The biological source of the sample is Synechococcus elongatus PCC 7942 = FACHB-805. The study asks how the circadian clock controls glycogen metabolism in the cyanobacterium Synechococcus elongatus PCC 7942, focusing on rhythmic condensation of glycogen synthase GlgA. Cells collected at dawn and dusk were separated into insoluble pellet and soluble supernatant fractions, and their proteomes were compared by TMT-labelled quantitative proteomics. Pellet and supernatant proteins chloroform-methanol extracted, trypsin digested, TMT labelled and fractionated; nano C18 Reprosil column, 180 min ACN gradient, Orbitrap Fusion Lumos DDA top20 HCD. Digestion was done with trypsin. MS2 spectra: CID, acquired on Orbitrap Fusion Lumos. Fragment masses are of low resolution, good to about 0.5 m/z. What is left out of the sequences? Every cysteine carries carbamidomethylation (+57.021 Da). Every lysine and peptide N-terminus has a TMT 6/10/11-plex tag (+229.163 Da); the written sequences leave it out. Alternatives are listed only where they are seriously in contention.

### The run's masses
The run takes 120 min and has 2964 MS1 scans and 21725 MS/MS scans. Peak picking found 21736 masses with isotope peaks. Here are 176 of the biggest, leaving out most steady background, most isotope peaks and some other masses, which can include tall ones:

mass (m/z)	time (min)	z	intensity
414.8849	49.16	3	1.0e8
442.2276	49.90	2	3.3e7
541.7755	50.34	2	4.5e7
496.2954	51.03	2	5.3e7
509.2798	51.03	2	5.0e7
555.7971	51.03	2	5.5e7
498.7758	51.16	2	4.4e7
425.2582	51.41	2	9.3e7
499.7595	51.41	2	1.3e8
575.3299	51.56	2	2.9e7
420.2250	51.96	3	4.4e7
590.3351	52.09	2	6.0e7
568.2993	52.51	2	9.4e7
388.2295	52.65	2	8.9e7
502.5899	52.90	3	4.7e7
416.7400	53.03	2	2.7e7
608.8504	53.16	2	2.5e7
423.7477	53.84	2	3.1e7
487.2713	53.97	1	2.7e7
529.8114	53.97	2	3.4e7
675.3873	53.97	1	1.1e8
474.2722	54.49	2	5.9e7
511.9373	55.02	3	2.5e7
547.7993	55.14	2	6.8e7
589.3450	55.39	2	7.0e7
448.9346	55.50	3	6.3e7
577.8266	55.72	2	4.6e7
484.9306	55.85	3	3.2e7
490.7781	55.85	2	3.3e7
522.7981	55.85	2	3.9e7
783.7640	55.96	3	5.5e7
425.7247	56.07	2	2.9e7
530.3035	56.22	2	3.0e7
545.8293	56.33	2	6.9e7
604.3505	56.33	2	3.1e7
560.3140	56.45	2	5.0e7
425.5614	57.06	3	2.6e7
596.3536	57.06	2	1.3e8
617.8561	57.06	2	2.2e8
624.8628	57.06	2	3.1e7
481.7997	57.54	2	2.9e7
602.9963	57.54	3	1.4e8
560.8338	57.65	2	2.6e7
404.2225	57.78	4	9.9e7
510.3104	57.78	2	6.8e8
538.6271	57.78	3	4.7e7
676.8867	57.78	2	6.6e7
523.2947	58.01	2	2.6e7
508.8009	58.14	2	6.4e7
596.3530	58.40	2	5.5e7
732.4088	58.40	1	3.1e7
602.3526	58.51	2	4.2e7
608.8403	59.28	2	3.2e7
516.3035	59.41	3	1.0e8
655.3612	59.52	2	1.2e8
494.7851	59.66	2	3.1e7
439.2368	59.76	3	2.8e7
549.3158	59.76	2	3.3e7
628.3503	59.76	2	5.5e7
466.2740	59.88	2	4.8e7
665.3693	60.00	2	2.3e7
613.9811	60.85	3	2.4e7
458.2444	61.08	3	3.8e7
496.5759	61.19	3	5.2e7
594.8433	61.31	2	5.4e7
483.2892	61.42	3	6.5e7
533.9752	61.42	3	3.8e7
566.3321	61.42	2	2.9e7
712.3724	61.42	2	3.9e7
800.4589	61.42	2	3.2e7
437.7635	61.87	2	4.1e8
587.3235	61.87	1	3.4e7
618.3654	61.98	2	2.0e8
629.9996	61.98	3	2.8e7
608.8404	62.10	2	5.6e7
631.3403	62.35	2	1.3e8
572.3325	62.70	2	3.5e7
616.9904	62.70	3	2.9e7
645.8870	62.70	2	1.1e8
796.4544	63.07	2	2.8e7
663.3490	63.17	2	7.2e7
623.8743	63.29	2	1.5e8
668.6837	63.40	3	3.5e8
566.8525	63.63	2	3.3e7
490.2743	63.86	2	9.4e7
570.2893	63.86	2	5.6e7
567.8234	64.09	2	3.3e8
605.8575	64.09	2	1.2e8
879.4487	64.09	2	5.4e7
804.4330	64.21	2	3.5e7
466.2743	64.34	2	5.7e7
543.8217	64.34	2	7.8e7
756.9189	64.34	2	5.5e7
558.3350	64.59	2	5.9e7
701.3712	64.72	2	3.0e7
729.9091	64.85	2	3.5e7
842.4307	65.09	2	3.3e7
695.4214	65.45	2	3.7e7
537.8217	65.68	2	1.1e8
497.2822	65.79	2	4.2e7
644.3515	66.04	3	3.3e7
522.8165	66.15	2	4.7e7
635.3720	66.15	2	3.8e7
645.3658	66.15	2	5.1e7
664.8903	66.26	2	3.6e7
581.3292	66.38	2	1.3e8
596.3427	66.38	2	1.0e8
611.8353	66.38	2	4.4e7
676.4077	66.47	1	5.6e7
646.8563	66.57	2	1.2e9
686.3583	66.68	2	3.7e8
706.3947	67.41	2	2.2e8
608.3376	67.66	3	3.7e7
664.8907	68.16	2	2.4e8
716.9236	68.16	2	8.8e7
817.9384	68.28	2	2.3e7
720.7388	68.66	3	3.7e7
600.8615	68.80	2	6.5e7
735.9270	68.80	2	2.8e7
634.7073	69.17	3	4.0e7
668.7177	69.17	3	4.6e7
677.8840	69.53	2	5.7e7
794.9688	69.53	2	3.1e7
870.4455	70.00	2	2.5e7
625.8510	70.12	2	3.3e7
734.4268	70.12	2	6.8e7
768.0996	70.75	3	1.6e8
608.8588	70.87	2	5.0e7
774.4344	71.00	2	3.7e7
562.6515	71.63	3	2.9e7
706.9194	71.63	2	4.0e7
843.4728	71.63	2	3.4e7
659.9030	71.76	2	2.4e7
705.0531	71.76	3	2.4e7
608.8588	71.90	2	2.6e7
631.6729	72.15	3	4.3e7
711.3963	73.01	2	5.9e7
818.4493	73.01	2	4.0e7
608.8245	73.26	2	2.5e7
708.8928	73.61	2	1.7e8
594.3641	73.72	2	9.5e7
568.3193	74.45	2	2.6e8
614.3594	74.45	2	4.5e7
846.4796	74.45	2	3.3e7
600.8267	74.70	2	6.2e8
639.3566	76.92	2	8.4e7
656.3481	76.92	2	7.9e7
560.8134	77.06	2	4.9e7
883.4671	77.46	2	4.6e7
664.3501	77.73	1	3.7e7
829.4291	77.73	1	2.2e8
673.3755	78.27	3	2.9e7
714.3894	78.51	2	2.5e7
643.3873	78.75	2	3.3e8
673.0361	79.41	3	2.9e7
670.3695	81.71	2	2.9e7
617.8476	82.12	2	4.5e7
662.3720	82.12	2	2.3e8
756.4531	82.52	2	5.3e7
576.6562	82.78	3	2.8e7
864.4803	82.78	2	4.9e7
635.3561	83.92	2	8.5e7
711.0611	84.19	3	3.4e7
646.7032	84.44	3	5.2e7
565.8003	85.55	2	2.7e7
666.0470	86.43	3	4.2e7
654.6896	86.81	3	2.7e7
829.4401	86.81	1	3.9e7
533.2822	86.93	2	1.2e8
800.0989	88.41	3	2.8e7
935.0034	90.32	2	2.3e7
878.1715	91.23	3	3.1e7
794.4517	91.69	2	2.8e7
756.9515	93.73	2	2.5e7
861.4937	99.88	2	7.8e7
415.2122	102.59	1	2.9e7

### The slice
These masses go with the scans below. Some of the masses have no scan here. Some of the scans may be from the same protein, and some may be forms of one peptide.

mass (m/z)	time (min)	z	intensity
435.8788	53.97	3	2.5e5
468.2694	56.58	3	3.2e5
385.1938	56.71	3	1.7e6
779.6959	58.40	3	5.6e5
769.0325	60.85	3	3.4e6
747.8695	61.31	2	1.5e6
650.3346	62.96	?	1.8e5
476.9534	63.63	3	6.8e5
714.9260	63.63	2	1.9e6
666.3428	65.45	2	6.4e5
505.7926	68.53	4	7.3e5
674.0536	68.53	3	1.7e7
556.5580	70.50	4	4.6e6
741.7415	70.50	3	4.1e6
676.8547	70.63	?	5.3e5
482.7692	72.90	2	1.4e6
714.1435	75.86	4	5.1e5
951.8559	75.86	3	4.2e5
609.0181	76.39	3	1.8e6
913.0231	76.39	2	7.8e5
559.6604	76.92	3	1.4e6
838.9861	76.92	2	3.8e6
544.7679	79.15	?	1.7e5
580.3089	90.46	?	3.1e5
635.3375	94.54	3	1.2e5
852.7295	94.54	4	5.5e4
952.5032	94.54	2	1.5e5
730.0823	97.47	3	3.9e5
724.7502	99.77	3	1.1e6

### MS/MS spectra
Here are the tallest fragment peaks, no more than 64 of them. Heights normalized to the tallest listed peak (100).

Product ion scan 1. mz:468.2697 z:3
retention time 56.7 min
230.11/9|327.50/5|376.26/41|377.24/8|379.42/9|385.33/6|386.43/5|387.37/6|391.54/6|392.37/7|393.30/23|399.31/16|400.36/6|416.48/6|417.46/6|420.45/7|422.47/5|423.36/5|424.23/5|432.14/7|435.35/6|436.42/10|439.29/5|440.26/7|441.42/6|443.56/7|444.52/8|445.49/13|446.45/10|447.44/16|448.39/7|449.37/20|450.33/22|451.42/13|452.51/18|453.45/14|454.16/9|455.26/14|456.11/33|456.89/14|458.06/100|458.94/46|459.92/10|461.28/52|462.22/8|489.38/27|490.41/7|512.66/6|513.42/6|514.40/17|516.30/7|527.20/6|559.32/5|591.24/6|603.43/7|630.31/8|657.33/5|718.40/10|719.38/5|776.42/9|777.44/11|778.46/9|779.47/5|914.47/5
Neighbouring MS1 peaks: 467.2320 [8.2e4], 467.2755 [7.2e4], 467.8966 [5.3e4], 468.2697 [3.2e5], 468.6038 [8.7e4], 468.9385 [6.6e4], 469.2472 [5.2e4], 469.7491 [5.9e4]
Possible peptides: none found

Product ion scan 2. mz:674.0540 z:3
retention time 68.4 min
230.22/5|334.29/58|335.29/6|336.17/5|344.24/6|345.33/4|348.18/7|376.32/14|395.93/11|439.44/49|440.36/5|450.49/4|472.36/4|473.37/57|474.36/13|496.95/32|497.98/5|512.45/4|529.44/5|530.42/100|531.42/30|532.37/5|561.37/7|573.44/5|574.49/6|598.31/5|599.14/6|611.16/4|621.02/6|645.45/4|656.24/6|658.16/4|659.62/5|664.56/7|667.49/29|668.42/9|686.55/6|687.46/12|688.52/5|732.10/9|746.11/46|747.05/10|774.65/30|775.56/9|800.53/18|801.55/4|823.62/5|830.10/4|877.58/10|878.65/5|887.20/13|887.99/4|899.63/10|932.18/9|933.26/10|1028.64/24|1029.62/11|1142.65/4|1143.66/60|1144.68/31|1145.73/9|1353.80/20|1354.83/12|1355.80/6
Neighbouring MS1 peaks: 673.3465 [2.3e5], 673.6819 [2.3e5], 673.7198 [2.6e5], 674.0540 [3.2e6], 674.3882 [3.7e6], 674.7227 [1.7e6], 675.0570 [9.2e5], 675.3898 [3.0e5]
Possible peptides:
1. DQTIIVEDPIHGPK - 0.99
Peaks accounted for:
- 334.29: y4 2+
- 376.32: y1
- 439.44: y6 2+
- 473.37: y2
- 474.36: y2 iso1
- 496.95: y7 2+
- 512.45: y3-H2O
- 530.42: y3
- 531.42: y3 iso1
- 561.37: y8 2+
- 574.49: b3
- 611.16: y9 2+
- 621.02: b9 2+
- 667.49: y4
- 668.42: y4 iso1
- 687.46: b4
- 688.52: b4 iso1
- 746.11: b11 2+
- 774.65: y12 2+ or b12 2+
- 800.53: b5
- 801.55: b5 iso1
- 877.58: y6
- 878.65: y6 iso1
- 899.63: b6
- 1028.64: b7
- 1029.62: b7 iso1
- 1143.66: b8
- 1144.68: b8 iso1
- 1353.80: b10
- 1354.83: b10 iso1

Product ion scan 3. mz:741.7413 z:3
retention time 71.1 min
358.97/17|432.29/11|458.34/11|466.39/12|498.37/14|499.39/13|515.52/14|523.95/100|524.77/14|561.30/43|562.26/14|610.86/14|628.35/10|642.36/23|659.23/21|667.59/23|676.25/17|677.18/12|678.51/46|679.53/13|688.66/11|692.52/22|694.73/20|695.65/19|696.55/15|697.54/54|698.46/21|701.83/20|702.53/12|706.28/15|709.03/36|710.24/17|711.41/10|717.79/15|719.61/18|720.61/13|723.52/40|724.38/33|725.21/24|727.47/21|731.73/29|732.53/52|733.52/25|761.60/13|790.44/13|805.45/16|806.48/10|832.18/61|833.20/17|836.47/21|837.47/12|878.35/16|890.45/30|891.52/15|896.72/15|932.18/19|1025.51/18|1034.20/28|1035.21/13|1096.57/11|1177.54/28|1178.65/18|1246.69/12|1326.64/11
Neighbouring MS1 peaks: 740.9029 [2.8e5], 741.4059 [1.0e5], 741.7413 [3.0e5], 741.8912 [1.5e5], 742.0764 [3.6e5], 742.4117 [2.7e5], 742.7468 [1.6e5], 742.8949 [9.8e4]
Possible peptides:
1. LRPHVVDSSLTIDEAWR - 0.99
Peaks accounted for:
- 432.29: y3
- 466.39: b6 2+
- 523.95: b7 2+
- 561.30: y4
- 562.26: y4 iso1
- 610.86: b9 2+
- 667.59: b10 2+
- 676.25: y5
- 709.03: b11-H2O 2+
- 832.18: b13 2+
- 890.45: y7
- 891.52: y7 iso1
- 896.72: b14 2+
- 932.18: b15 2+ or y16-H2O 2+
- 1177.54: y10
- 1178.65: y10 iso1

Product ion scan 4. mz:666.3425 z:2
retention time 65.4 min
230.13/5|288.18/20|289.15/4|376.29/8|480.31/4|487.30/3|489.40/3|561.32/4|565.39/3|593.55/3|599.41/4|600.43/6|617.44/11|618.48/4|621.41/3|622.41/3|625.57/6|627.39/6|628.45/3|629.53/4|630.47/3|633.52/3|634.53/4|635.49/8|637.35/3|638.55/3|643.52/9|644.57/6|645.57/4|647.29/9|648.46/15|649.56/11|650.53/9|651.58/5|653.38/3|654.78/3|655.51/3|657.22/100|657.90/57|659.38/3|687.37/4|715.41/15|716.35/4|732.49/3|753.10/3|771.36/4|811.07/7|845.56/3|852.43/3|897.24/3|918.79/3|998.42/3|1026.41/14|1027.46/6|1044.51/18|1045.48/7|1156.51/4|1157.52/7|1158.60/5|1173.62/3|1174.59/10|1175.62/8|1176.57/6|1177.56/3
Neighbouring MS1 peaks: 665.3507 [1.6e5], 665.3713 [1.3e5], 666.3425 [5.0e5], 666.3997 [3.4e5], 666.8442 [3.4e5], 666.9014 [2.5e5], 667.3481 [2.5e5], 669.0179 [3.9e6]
Possible peptides: not identified

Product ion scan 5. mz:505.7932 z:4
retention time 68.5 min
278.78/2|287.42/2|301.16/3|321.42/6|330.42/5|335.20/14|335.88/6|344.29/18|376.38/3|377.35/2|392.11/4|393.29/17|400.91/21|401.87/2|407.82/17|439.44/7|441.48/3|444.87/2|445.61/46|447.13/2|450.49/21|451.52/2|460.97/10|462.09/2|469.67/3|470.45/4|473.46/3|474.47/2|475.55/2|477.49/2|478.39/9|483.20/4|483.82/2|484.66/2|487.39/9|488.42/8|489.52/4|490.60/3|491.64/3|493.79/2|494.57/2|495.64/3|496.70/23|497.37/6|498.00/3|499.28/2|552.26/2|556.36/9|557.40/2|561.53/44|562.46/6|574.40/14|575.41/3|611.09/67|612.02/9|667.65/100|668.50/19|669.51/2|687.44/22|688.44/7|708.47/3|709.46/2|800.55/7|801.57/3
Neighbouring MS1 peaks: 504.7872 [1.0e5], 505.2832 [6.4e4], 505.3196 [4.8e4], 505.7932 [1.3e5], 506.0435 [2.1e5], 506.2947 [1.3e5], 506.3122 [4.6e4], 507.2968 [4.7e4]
The same neutral mass as scan 2, at another charge and at about the same time. Recurring here: that scan's b3, b4, b5, y1, y7 2+, y8 2+ and y9 2+.
Possible peptides:
1. DQTIIVEDPIHGPK - 0.99
Peaks accounted for:
- 344.29: b4 2+
- 376.38: y1
- 400.91: b5 2+
- 407.82: y9 3+
- 445.61: y10 3+
- 450.49: b6 2+
- 496.70: y7 2+
- 556.36: b3-H2O
- 561.53: y8 2+
- 574.40: b3
- 575.41: b3 iso1
- 611.09: y9 2+
- 667.65: y10 2+ or y4
- 687.44: b4
- 688.44: b4 iso1
- 800.55: b5
- 801.57: b5 iso1

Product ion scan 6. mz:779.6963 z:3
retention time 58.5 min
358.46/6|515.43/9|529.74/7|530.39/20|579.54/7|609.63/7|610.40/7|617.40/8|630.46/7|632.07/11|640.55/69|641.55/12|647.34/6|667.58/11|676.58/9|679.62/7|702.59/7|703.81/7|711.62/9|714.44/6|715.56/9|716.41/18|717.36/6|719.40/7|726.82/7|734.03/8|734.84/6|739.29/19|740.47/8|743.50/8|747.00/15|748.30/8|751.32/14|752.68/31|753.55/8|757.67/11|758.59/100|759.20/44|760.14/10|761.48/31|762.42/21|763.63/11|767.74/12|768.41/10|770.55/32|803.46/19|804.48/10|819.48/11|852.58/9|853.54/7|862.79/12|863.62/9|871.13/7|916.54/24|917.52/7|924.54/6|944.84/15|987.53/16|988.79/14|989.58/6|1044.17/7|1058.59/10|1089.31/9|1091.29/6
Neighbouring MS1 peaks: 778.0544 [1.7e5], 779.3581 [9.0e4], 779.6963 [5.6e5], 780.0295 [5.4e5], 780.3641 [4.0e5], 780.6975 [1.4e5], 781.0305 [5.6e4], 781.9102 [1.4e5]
Possible peptides:
1. TAQSSDW(diox)GNAAALSHEQM(ox)R - 0.80
Peaks accounted for:
- 529.74: y9 2+
- 530.39: b3
- 617.40: b4
- 640.55: b10 2+
- 711.62: b12 2+
- 716.41: y5
- 717.36: y5 iso1
- 803.46: y6
- 804.48: y6 iso1
- 819.48: b6
- 916.54: y7
- 917.52: y7 iso1
- 944.84: b16 2+
- 987.53: y8
- 1058.59: y9

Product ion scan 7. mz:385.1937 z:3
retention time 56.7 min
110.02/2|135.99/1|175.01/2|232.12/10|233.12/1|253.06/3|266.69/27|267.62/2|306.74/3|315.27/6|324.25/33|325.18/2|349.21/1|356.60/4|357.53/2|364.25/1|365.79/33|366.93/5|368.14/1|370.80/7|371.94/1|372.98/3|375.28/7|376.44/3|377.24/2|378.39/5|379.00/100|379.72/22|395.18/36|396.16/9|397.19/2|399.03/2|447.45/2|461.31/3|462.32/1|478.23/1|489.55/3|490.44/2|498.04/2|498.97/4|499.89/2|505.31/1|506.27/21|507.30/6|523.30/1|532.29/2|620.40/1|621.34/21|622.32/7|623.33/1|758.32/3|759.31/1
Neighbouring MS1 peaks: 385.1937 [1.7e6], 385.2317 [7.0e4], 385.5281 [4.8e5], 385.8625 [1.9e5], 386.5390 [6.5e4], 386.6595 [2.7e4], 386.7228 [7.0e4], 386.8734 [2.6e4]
Possible peptides:
1. FEDHYGR at M+1 - 0.99
Peaks accounted for:
- 232.12: y2
- 266.69: y4 2+
- 315.27: y5-H2O 2+
- 324.25: y5 2+
- 370.80: b4-H2O 2+
- 379.00: parent-H2O 3+
- 379.72: b4 2+ or y6-H2O 2+
- 395.18: y3
- 396.16: y3 iso1
- 461.31: b5 2+
- 506.27: b2
- 507.30: b2 iso1
- 621.34: b3
- 622.32: b3 iso1
- 758.32: b4
- 759.31: b4 iso1

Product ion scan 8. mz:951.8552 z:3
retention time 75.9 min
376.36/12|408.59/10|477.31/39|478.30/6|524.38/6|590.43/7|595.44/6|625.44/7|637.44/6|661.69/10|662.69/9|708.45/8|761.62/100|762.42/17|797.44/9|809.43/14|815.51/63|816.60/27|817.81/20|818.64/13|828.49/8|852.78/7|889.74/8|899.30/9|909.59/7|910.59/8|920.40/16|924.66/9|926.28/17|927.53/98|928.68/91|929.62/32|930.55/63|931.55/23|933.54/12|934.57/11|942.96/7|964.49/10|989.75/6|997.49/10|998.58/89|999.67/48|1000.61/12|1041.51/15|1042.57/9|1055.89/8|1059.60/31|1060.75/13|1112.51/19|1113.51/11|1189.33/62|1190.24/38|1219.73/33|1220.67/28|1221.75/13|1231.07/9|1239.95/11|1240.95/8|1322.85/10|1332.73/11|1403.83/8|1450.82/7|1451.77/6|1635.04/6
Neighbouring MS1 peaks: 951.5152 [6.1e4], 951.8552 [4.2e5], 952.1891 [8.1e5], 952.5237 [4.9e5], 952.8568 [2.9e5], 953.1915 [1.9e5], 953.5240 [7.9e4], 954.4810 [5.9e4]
Possible peptides:
1. IAQGQTVAPNLQALCEDPQITK - 0.99
Peaks accounted for:
- 376.36: y1
- 477.31: y2
- 478.30: y2 iso1
- 524.38: b3-H2O
- 590.43: y3
- 661.69: b11 2+
- 761.62: b13 2+
- 797.44: y5-H2O
- 809.43: b14-H2O 2+ or b14-NH3 2+
- 815.51: y5
- 816.60: y5 iso1
- 828.49: b6
- 909.59: b7-H2O
- 910.59: b7-NH3
- 927.53: b7
- 930.55: y6
- 931.55: y6 iso1
- 964.49: y15 2+
- 998.58: b8
- 999.67: b8 iso1
- 1041.51: y7-H2O
- 1059.60: y7
- 1060.75: y7 iso1
- 1189.33: b20 2+
- 1219.73: y8
- 1239.95: b21 2+
- 1322.85: b11
- 1332.73: y9
- 1403.83: y10
- 1450.82: b12
- 1451.77: b12 iso1
- 1635.04: b14

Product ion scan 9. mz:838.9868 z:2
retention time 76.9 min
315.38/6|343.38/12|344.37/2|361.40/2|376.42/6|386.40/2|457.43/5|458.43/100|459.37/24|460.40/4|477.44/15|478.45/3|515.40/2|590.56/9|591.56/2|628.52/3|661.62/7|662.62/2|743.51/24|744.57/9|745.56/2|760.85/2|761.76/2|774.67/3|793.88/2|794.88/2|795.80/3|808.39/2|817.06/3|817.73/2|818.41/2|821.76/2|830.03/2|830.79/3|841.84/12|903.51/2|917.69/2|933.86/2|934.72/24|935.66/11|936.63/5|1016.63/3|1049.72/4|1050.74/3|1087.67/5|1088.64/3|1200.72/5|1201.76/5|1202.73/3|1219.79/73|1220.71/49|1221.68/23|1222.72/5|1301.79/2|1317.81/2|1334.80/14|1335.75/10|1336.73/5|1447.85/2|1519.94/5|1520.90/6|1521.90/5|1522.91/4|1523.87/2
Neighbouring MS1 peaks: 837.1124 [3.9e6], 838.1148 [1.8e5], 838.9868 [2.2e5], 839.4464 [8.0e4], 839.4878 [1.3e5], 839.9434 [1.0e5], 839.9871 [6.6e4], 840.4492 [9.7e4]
Possible peptides:
1. IN(deam)GIDCLAITK - 0.98
Peaks accounted for:
- 315.38: a1
- 343.38: b1
- 376.42: y1
- 458.43: b2
- 459.37: b2 iso1
- 477.44: y2
- 478.45: y2 iso1
- 515.40: b3
- 590.56: y3
- 591.56: y3 iso1
- 628.52: b4
- 661.62: y4
- 662.62: y4 iso1
- 743.51: b5
- 744.57: b5 iso1
- 774.67: y5
- 903.51: b6
- 917.69: y6-NH3
- 934.72: y6
- 935.66: y6 iso1
- 1016.63: b7
- 1049.72: y7
- 1050.74: y7 iso1
- 1087.67: b8
- 1088.64: b8 iso1
- 1200.72: b9
- 1219.79: y9
- 1220.71: y9 iso1
- 1301.79: b10
- 1317.81: y10-NH3
- 1334.80: y10
- 1335.75: y10 iso1

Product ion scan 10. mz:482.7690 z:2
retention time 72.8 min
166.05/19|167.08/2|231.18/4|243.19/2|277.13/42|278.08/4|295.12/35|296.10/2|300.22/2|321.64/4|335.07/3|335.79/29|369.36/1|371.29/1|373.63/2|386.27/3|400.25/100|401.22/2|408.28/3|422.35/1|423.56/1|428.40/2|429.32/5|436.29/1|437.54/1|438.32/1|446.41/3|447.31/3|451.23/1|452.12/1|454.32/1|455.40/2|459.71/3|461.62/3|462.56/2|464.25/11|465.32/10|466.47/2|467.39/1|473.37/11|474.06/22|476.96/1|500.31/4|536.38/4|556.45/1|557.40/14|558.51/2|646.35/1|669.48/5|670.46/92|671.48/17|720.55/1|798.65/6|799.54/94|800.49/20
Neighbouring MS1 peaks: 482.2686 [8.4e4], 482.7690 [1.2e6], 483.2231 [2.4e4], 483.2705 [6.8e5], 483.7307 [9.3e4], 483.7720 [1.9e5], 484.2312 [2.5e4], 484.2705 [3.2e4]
Possible peptides:
1. AQAGIEF - 0.99
Peaks accounted for:
- 166.05: y1
- 277.13: y2-H2O
- 295.12: y2
- 408.28: y3
- 429.32: b2
- 465.32: y4
- 466.47: y4 iso1
- 474.06: parent-H2O 2+
- 500.31: b3
- 536.38: y5
- 557.40: b4
- 558.51: b4 iso1
- 670.46: b5
- 671.48: b5 iso1
- 799.54: b6
- 800.49: b6 iso1

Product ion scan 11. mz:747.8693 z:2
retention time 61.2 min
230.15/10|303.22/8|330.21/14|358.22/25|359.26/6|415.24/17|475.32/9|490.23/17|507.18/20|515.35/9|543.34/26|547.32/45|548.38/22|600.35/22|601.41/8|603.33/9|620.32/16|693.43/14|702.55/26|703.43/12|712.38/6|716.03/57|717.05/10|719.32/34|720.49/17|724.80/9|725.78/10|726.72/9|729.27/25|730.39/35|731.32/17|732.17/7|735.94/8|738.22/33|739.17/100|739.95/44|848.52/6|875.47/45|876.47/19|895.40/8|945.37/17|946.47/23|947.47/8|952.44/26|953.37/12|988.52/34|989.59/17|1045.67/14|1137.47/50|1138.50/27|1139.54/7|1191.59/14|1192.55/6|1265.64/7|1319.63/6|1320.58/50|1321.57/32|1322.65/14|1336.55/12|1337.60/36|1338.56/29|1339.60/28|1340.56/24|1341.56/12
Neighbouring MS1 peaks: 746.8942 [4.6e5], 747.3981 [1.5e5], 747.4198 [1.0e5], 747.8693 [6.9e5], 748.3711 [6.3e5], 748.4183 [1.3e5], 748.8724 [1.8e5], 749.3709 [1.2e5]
Possible peptides:
1. QGQGFQLGCDR - 0.99
Peaks accounted for:
- 330.21: a1
- 358.22: b1
- 359.26: b1 iso1
- 415.24: b2
- 490.23: y4-NH3
- 507.18: y4
- 515.35: a3
- 543.34: b3
- 600.35: b4
- 601.41: b4 iso1
- 620.32: y5
- 730.39: b5-NH3
- 739.17: parent-H2O 2+
- 875.47: b6
- 876.47: b6 iso1
- 895.40: y7
- 952.44: y8
- 953.37: y8 iso1
- 988.52: b7
- 989.59: b7 iso1
- 1045.67: b8
- 1137.47: y10
- 1138.50: y10 iso1
- 1320.58: b10
- 1321.57: b10 iso1

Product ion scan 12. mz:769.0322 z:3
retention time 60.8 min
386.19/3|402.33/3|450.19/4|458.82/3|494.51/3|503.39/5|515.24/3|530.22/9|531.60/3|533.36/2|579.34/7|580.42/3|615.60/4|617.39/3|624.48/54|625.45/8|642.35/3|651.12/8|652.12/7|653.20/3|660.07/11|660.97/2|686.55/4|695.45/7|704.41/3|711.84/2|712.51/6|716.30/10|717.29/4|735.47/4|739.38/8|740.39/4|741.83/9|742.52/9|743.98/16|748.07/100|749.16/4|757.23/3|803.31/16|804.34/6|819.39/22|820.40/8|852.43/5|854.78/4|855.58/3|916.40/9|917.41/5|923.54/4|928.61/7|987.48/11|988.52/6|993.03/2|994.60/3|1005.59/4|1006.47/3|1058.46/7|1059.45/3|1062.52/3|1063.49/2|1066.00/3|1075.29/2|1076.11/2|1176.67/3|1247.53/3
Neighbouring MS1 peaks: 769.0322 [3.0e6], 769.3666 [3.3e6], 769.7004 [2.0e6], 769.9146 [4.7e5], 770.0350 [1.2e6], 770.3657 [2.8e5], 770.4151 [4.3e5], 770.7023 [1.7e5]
Possible peptides:
1. TAQSSDWGNAAALSHEQM(ox)R - 0.99
Peaks accounted for:
- 450.19: y3
- 530.22: b3 or y9 2+
- 579.34: y4
- 580.42: y4 iso1
- 617.39: b4
- 624.48: b10 2+
- 651.12: y12 2+ or b11-H2O 2+
- 660.07: b11 2+
- 695.45: b12 2+
- 704.41: b5
- 716.30: y5
- 717.29: y5 iso1
- 743.98: y13 2+
- 803.31: y6
- 804.34: y6 iso1
- 819.39: b6
- 820.40: b6 iso1
- 916.40: y7
- 917.41: y7 iso1
- 928.61: b16 2+
- 987.48: y8
- 1005.59: b7
- 1006.47: b7 iso1
- 1058.46: y9
- 1059.45: y9 iso1
- 1062.52: b8
- 1063.49: b8 iso1
- 1066.00: b18 2+
- 1176.67: b9
- 1247.53: b10

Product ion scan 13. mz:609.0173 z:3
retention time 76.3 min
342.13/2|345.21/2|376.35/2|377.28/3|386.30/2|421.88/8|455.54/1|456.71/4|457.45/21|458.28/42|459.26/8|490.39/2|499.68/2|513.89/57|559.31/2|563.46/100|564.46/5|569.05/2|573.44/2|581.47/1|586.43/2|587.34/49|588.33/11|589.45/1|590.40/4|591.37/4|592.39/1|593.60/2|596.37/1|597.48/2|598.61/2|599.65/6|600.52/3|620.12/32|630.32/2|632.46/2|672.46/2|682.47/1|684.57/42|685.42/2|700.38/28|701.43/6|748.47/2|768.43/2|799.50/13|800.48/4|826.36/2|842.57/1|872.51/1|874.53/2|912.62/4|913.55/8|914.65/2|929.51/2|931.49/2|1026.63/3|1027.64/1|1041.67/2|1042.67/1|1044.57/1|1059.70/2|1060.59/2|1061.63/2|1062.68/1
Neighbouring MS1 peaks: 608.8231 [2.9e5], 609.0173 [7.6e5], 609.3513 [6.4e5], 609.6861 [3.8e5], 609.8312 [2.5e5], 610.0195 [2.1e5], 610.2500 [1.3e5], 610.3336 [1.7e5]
Possible peptides:
1. AIGQTAAAIVLEPEGR - 0.90
Peaks accounted for:
- 456.71: y8 2+
- 457.45: b8 2+
- 458.28: y4
- 459.26: y4 iso1
- 513.89: b9 2+
- 563.46: y11 2+ or b10 2+
- 587.34: y5
- 588.33: y5 iso1
- 620.12: b11 2+
- 684.57: b12 2+
- 700.38: y6
- 701.43: y6 iso1
- 799.50: y7
- 800.48: y7 iso1
- 912.62: y8
- 913.55: b8
- 914.65: b8 iso1
- 1026.63: b9
- 1027.64: b9 iso1

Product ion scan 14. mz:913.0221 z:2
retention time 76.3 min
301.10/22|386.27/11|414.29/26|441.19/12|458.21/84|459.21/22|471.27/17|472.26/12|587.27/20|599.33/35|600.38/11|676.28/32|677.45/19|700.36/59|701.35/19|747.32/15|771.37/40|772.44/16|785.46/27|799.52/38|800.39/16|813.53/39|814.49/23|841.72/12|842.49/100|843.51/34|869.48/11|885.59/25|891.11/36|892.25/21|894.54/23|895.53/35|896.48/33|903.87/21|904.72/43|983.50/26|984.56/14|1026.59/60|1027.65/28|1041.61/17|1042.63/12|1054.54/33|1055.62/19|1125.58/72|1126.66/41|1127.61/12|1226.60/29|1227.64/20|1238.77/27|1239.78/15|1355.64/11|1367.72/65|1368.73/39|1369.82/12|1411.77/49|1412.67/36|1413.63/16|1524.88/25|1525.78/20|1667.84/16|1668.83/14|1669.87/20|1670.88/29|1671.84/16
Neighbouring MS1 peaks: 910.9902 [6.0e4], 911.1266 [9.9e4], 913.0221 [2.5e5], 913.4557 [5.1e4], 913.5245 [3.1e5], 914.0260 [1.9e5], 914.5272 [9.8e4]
Same neutral mass as scan 13, at another charge and at about the same time. Shared peaks include that scan's b9, y4, y5 and y7.
Possible peptides:
1. AIGQTAAAIVLEPEGR - 0.99
Peaks accounted for:
- 301.10: b1
- 386.27: a2
- 414.29: b2
- 441.19: y4-NH3
- 458.21: y4
- 459.21: y4 iso1
- 471.27: b3
- 587.27: y5
- 599.33: b4
- 600.38: b4 iso1
- 700.36: y6 or b5
- 771.37: b6
- 772.44: b6 iso1
- 799.52: y7
- 800.39: y7 iso1
- 842.49: b7
- 843.51: b7 iso1
- 894.54: y8-H2O
- 895.53: b8-H2O or y8-NH3
- 903.87: parent-H2O 2+
- 983.50: y9
- 984.56: y9 iso1
- 1026.59: b9
- 1027.65: b9 iso1
- 1054.54: y10
- 1055.62: y10 iso1
- 1125.58: y11
- 1126.66: y11 iso1
- 1226.60: y12
- 1227.64: y12 iso1
- 1238.77: b11
- 1239.78: b11 iso1
- 1367.72: b12
- 1368.73: b12 iso1
- 1411.77: y14
- 1412.67: y14 iso1
- 1524.88: y15
- 1525.78: y15 iso1

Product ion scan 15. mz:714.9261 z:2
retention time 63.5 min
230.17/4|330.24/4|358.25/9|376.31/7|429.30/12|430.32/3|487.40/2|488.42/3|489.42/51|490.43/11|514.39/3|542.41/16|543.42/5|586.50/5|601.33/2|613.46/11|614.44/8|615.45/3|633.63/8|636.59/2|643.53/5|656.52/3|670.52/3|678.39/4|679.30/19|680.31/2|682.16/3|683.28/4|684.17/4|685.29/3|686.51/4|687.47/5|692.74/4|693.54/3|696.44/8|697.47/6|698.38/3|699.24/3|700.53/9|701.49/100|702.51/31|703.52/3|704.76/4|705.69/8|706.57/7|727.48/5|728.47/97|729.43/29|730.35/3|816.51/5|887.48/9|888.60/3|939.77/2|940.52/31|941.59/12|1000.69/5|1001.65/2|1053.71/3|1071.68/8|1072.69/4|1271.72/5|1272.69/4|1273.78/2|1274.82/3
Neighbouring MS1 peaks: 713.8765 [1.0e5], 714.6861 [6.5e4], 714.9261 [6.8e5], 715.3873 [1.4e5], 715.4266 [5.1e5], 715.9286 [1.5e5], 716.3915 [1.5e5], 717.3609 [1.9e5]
Possible peptides:
1. QAIADPDLK - 0.99
Peaks accounted for:
- 330.24: a1
- 358.25: b1
- 376.31: y1
- 429.30: b2
- 430.32: b2 iso1
- 489.42: y2
- 490.43: y2 iso1
- 514.39: a3
- 542.41: b3
- 543.42: b3 iso1
- 586.50: y3-H2O
- 613.46: b4
- 700.53: a5
- 701.49: y4
- 702.51: y4 iso1
- 705.69: parent-H2O 2+
- 728.47: b5
- 729.43: b5 iso1
- 816.51: y5
- 887.48: y6
- 888.60: y6 iso1
- 940.52: b7
- 941.59: b7 iso1
- 1000.69: y7
- 1001.65: y7 iso1
- 1071.68: y8
- 1072.69: y8 iso1

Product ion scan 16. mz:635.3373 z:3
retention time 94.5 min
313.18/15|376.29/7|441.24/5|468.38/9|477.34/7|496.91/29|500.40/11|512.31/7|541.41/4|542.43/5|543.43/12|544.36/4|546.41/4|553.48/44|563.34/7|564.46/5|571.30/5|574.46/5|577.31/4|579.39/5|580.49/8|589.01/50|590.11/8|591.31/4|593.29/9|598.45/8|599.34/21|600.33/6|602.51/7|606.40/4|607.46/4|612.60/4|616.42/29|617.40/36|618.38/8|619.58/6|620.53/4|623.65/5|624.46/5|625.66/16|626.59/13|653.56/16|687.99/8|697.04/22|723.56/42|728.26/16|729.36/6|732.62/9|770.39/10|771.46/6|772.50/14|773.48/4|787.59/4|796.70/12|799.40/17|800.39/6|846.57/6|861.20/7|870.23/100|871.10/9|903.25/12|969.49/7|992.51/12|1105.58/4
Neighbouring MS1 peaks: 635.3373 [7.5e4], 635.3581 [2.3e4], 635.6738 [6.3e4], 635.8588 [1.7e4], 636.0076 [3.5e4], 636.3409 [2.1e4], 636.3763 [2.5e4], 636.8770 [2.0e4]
Possible peptides:
1. VTITQYGLAESAQFF - 0.90
Peaks accounted for:
- 313.18: y2
- 441.24: y3
- 468.38: b6 2+
- 496.91: b7 2+
- 512.31: y4
- 543.43: b3
- 553.48: b8 2+
- 589.01: b9 2+
- 599.34: y5
- 600.33: y5 iso1
- 616.42: a4
- 653.56: b10 2+
- 687.99: b11-H2O 2+
- 697.04: b11 2+
- 723.56: b12-H2O 2+
- 728.26: y6
- 729.36: y6 iso1
- 732.62: b12 2+
- 772.50: b5
- 773.48: b5 iso1
- 796.70: b13 2+
- 799.40: y7
- 800.39: y7 iso1
- 870.23: b14 2+
- 969.49: y9
- 992.51: b7
- 1105.58: b8

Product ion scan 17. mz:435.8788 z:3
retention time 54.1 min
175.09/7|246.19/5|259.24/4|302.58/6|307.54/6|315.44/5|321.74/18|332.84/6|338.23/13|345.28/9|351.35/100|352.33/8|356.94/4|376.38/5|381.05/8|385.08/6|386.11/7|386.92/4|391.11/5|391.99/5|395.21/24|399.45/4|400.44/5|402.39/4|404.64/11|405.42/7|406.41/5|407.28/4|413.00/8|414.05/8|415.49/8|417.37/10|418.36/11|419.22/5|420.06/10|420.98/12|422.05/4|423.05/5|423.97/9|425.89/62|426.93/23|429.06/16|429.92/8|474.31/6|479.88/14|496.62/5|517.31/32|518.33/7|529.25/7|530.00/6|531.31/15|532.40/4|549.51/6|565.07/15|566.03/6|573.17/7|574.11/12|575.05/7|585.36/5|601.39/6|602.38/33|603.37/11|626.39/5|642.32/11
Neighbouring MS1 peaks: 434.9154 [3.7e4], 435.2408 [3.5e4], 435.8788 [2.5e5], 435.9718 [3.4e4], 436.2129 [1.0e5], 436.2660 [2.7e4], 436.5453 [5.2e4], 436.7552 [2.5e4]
Possible peptides:
1. CDHFPSSAR - 0.65
Peaks accounted for:
- 175.09: y1
- 246.19: y2
- 321.74: b3 2+
- 395.21: b4 2+
- 420.06: y4
- 517.31: y5
- 518.33: y5 iso1
- 642.32: b3

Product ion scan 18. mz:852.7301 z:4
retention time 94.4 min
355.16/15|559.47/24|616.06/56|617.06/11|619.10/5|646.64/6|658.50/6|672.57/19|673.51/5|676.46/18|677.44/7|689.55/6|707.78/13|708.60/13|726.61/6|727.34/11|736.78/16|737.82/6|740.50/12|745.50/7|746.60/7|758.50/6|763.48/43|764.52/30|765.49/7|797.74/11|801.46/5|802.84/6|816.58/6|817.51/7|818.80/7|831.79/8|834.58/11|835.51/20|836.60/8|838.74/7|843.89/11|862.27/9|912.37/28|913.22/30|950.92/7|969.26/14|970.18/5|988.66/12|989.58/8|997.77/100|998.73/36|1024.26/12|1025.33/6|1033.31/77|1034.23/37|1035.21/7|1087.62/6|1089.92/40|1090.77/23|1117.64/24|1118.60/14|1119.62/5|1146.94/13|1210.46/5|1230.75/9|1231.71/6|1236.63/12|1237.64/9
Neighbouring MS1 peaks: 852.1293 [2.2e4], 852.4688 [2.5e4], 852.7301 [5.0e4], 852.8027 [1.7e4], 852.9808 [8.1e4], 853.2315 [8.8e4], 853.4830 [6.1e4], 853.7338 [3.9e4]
Possible peptides:
1. LGYLSPEQILAGLTEKPDDNHVILTGR - 0.99
Peaks accounted for:
- 559.47: y5
- 616.06: b9 2+
- 658.50: y6
- 672.57: b10 2+
- 676.46: b4
- 677.44: b4 iso1
- 745.50: b5-H2O
- 763.48: b5
- 797.74: y12 2+
- 834.58: b14-H2O 2+
- 862.27: y13 2+
- 912.37: y14 2+
- 969.26: y15 2+
- 988.66: y16-H2O 2+ or b23 3+
- 997.77: y16 2+
- 1024.26: y17-H2O 2+
- 1033.31: y17 2+
- 1089.92: y18 2+
- 1117.64: b8
- 1118.60: b8 iso1
- 1210.46: y20 2+
- 1230.75: b9
- 1231.71: b9 iso1
- 1236.63: y11
- 1237.64: y11 iso1

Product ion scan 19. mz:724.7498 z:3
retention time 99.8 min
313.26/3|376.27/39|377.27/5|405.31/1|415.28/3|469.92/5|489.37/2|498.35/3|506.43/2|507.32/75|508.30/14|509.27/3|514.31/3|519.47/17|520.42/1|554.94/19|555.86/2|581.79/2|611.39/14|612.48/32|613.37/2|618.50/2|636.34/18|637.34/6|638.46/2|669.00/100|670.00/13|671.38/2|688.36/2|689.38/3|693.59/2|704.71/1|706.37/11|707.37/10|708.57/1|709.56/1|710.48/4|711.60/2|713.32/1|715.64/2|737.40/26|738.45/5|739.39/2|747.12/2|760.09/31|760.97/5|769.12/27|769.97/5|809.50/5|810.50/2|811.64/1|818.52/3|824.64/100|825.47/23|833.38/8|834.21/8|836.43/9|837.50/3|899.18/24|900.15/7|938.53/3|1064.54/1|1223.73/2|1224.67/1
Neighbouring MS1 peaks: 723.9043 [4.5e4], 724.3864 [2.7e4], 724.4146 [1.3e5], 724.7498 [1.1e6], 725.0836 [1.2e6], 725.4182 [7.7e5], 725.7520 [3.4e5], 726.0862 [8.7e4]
Possible peptides:
1. GAPAALVEVADLVTEMK - 0.99
Peaks accounted for:
- 376.27: y1
- 377.27: y1 iso1
- 469.92: b8 2+
- 489.37: y2-H2O
- 498.35: a4
- 507.32: y2
- 519.47: b9 2+
- 554.94: b10 2+
- 612.48: b11 2+
- 636.34: y3
- 637.34: y3 iso1
- 669.00: b12 2+
- 710.48: b6
- 711.60: b6 iso1
- 737.40: y4
- 738.45: y4 iso1
- 760.09: b14-H2O 2+
- 769.12: b14 2+
- 809.50: b7
- 810.50: b7 iso1
- 818.52: y5-H2O
- 833.38: b15 2+
- 836.43: y5
- 837.50: y5 iso1
- 899.18: b16 2+ or y15-H2O 2+
- 938.53: b8

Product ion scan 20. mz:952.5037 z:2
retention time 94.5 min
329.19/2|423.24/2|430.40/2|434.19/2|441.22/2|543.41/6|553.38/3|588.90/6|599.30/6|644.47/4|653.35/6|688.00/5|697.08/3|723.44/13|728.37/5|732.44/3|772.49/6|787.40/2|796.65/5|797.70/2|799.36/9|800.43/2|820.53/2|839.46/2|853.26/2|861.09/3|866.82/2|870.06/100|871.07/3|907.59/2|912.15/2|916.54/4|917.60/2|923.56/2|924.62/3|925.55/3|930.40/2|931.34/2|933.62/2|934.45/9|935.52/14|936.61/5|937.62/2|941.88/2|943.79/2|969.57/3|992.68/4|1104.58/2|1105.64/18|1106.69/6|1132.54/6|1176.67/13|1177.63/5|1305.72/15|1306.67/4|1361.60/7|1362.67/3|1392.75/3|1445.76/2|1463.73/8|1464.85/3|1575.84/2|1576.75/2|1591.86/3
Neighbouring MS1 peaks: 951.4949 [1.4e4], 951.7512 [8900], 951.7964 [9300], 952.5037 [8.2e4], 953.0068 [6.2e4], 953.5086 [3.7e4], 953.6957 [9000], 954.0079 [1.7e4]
The same neutral mass as scan 16, in a different charge state and at about the same time. The peaks in common include that scan's b5, b7, b8, y3, y5, y6, y7 and y9.
Possible peptides:
1. VTITQYGLAESAQFF - 0.99
Peaks accounted for:
- 329.19: b1
- 423.24: y3-H2O
- 441.22: y3
- 543.41: b3
- 599.30: y5
- 644.47: b4
- 728.37: y6
- 772.49: b5
- 799.36: y7
- 800.43: y7 iso1
- 935.52: b6
- 936.61: b6 iso1
- 969.57: y9
- 992.68: b7
- 1105.64: b8
- 1106.69: b8 iso1
- 1132.54: y10
- 1176.67: b9
- 1177.63: b9 iso1
- 1305.72: b10
- 1306.67: b10 iso1
- 1361.60: y12
- 1362.67: y12 iso1
- 1392.75: b11
- 1445.76: b12-H2O
- 1463.73: b12
- 1464.85: b12 iso1
- 1575.84: y14
- 1576.75: y14 iso1
- 1591.86: b13

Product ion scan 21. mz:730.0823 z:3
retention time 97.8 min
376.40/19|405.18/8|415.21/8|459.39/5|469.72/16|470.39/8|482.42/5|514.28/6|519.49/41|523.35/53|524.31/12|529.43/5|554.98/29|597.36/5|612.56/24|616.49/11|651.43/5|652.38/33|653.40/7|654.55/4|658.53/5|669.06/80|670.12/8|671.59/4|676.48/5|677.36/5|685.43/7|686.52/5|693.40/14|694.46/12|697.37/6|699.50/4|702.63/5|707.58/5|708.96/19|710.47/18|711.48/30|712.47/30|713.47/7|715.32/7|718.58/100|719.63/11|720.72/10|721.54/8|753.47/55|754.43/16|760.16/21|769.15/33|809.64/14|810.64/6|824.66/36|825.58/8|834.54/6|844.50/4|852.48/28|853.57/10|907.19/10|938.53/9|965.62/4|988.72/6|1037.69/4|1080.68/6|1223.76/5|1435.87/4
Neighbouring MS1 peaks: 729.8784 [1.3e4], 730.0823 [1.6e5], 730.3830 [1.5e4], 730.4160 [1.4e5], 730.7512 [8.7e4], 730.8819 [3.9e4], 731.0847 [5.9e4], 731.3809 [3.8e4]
Relative to scan 19, this peptide measures about 16.00 Da heavier. Recurring here: that scan's b8, b8 2+, b9 2+, b10 2+, b11 2+, b12 2+, b14 2+ and y1. Shifted by that mass: that scan's y2 to 523.35, y3 to 652.38, y4 to 753.47, y5 to 852.48.
Possible peptides:
1. GAPAALVEVADLVTEM(ox)K - 0.99
Peaks accounted for:
- 376.40: y1
- 469.72: b8 2+
- 519.49: b9 2+
- 523.35: y2
- 524.31: y2 iso1
- 554.98: b10 2+
- 597.36: b5
- 612.56: b11 2+
- 652.38: y3
- 653.40: y3 iso1
- 669.06: b12 2+
- 693.40: b6-NH3
- 710.47: b6
- 718.58: b13 2+
- 753.47: y4
- 754.43: y4 iso1
- 760.16: b14-H2O 2+
- 769.15: b14 2+
- 809.64: b7
- 810.64: b7 iso1
- 824.66: b15-H2O 2+
- 834.54: y5-H2O
- 852.48: y5
- 853.57: y5 iso1
- 907.19: b16 2+ or y15-H2O 2+
- 938.53: b8
- 965.62: y6
- 1037.69: b9
- 1080.68: y7
- 1223.76: b11
- 1435.87: b13

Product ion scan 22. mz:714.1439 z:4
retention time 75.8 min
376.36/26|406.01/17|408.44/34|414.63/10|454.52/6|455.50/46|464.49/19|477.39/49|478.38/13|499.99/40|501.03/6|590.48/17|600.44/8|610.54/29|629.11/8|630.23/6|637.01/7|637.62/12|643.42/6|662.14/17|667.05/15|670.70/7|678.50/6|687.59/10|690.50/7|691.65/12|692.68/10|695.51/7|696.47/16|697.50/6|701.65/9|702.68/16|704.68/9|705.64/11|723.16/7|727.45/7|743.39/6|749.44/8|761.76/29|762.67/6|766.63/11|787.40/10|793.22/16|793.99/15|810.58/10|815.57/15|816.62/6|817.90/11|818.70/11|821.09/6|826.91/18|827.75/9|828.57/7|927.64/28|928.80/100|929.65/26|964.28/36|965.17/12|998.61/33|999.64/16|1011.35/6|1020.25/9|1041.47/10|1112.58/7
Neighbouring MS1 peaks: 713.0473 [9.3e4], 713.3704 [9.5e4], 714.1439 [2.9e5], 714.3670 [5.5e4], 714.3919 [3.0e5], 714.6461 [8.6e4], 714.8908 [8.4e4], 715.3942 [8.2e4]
Same neutral mass as scan 8, in a different charge state and at about the same time. Recurring here: that scan's b8, b11 2+, b13 2+, y1, y2, y3, y5 and y15 2+.
Possible peptides:
1. IAQGQTVAPNLQALCEDPQITK - 0.99
Peaks accounted for:
- 376.36: y1
- 408.44: y5 2+
- 477.39: y2
- 478.38: y2 iso1
- 499.99: b8 2+
- 590.48: y3
- 610.54: y8 2+
- 662.14: b11 2+
- 667.05: y9 2+
- 702.68: y10 2+
- 727.45: b5
- 761.76: b13 2+
- 766.63: y11 2+
- 810.58: b6-H2O
- 815.57: y5
- 816.62: y5 iso1
- 828.57: b6
- 927.64: b7
- 928.80: y14 2+
- 964.28: y15 2+
- 998.61: b8
- 999.64: b8 iso1
- 1020.25: b17 2+

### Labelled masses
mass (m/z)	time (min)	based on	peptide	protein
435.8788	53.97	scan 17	CDHFPSSAR (uncertain)	purA, if the peptide is right
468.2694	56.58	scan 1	unknown	-
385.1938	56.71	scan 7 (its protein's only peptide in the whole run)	FEDHYGR at M+1	mannose-1-phosphate guanylyltransferase (Q31MT1) (rests on one peptide)
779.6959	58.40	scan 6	TAQSSDW(diox)GNAAALSHEQM(ox)R (uncertain)	3'-5' exonuclease (Q31QF9), if the peptide is right
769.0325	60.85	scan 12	TAQSSDWGNAAALSHEQM(ox)R	3'-5' exonuclease (Q31QF9)
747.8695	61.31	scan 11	QGQGFQLGCDR	ispE
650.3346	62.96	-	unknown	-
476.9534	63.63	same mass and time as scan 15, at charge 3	QAIADPDLK	ispE
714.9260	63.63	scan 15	QAIADPDLK	ispE
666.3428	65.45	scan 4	unknown	-
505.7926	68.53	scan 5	DQTIIVEDPIHGPK	purA
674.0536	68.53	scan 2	DQTIIVEDPIHGPK	purA
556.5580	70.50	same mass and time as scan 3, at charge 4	LRPHVVDSSLTIDEAWR	purA
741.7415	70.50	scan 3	LRPHVVDSSLTIDEAWR	purA
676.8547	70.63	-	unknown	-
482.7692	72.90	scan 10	AQAGIEF	Cob(I)yrinic acid a,c-diamide adenosyltransferase (Q31PN2)
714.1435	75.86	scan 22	IAQGQTVAPNLQALCEDPQITK	3'-5' exonuclease (Q31QF9)
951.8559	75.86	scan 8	IAQGQTVAPNLQALCEDPQITK	3'-5' exonuclease (Q31QF9)
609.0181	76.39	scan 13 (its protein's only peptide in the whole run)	AIGQTAAAIVLEPEGR	mannose-1-phosphate guanylyltransferase (Q31MT1) (rests on one peptide)
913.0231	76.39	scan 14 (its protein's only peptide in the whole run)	AIGQTAAAIVLEPEGR	mannose-1-phosphate guanylyltransferase (Q31MT1) (rests on one peptide)
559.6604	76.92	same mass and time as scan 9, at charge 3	IN(deam)GIDCLAITK	purA
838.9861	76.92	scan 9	IN(deam)GIDCLAITK	purA
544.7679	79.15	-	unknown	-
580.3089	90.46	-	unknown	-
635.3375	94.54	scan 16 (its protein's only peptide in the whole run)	VTITQYGLAESAQFF	ccmK3 (rests on one peptide)
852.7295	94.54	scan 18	LGYLSPEQILAGLTEKPDDNHVILTGR	Cob(I)yrinic acid a,c-diamide adenosyltransferase (Q31PN2)
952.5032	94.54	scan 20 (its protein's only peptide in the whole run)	VTITQYGLAESAQFF	ccmK3 (rests on one peptide)
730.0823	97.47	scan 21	GAPAALVEVADLVTEM(ox)K	Cob(I)yrinic acid a,c-diamide adenosyltransferase (Q31PN2)
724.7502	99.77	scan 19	GAPAALVEVADLVTEMK	Cob(I)yrinic acid a,c-diamide adenosyltransferase (Q31PN2)

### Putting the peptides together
- Scans 2, 3, 5 and 9: 3 peptides of Adenylosuccinate synthetase (purA, Q31KI0). These scans cover residues 196-212, 320-330 and 418-431 of its 444 residues. Scan 17 may belong here too.
- Scans 7, 13 and 14: 2 peptides of mannose-1-phosphate guanylyltransferase (Synpcc7942_1608, Q31MT1). These scans cover residues 71-86 and 462-468 of its 469 residues.
- Scans 8, 12 and 22: 2 peptides of 3'-5' exonuclease (Synpcc7942_0678, Q31QF9). These scans cover residues 62-83 and 140-158 of its 211 residues. Scan 6 may belong here too.
- Scans 10, 18, 19 and 21: 3 peptides of Cob(I)yrinic acid a,c-diamide adenosyltransferase (Synpcc7942_0957, Q31PN2). These scans cover residues 153-196 and 209-215 of its 215 residues.
- Scans 11 and 15: 2 peptides of 4-diphosphocytidyl-2-C-methyl-D-erythritol kinase (ispE, Q31RH7). These scans cover residues 48-58 and 288-296 of its 314 residues.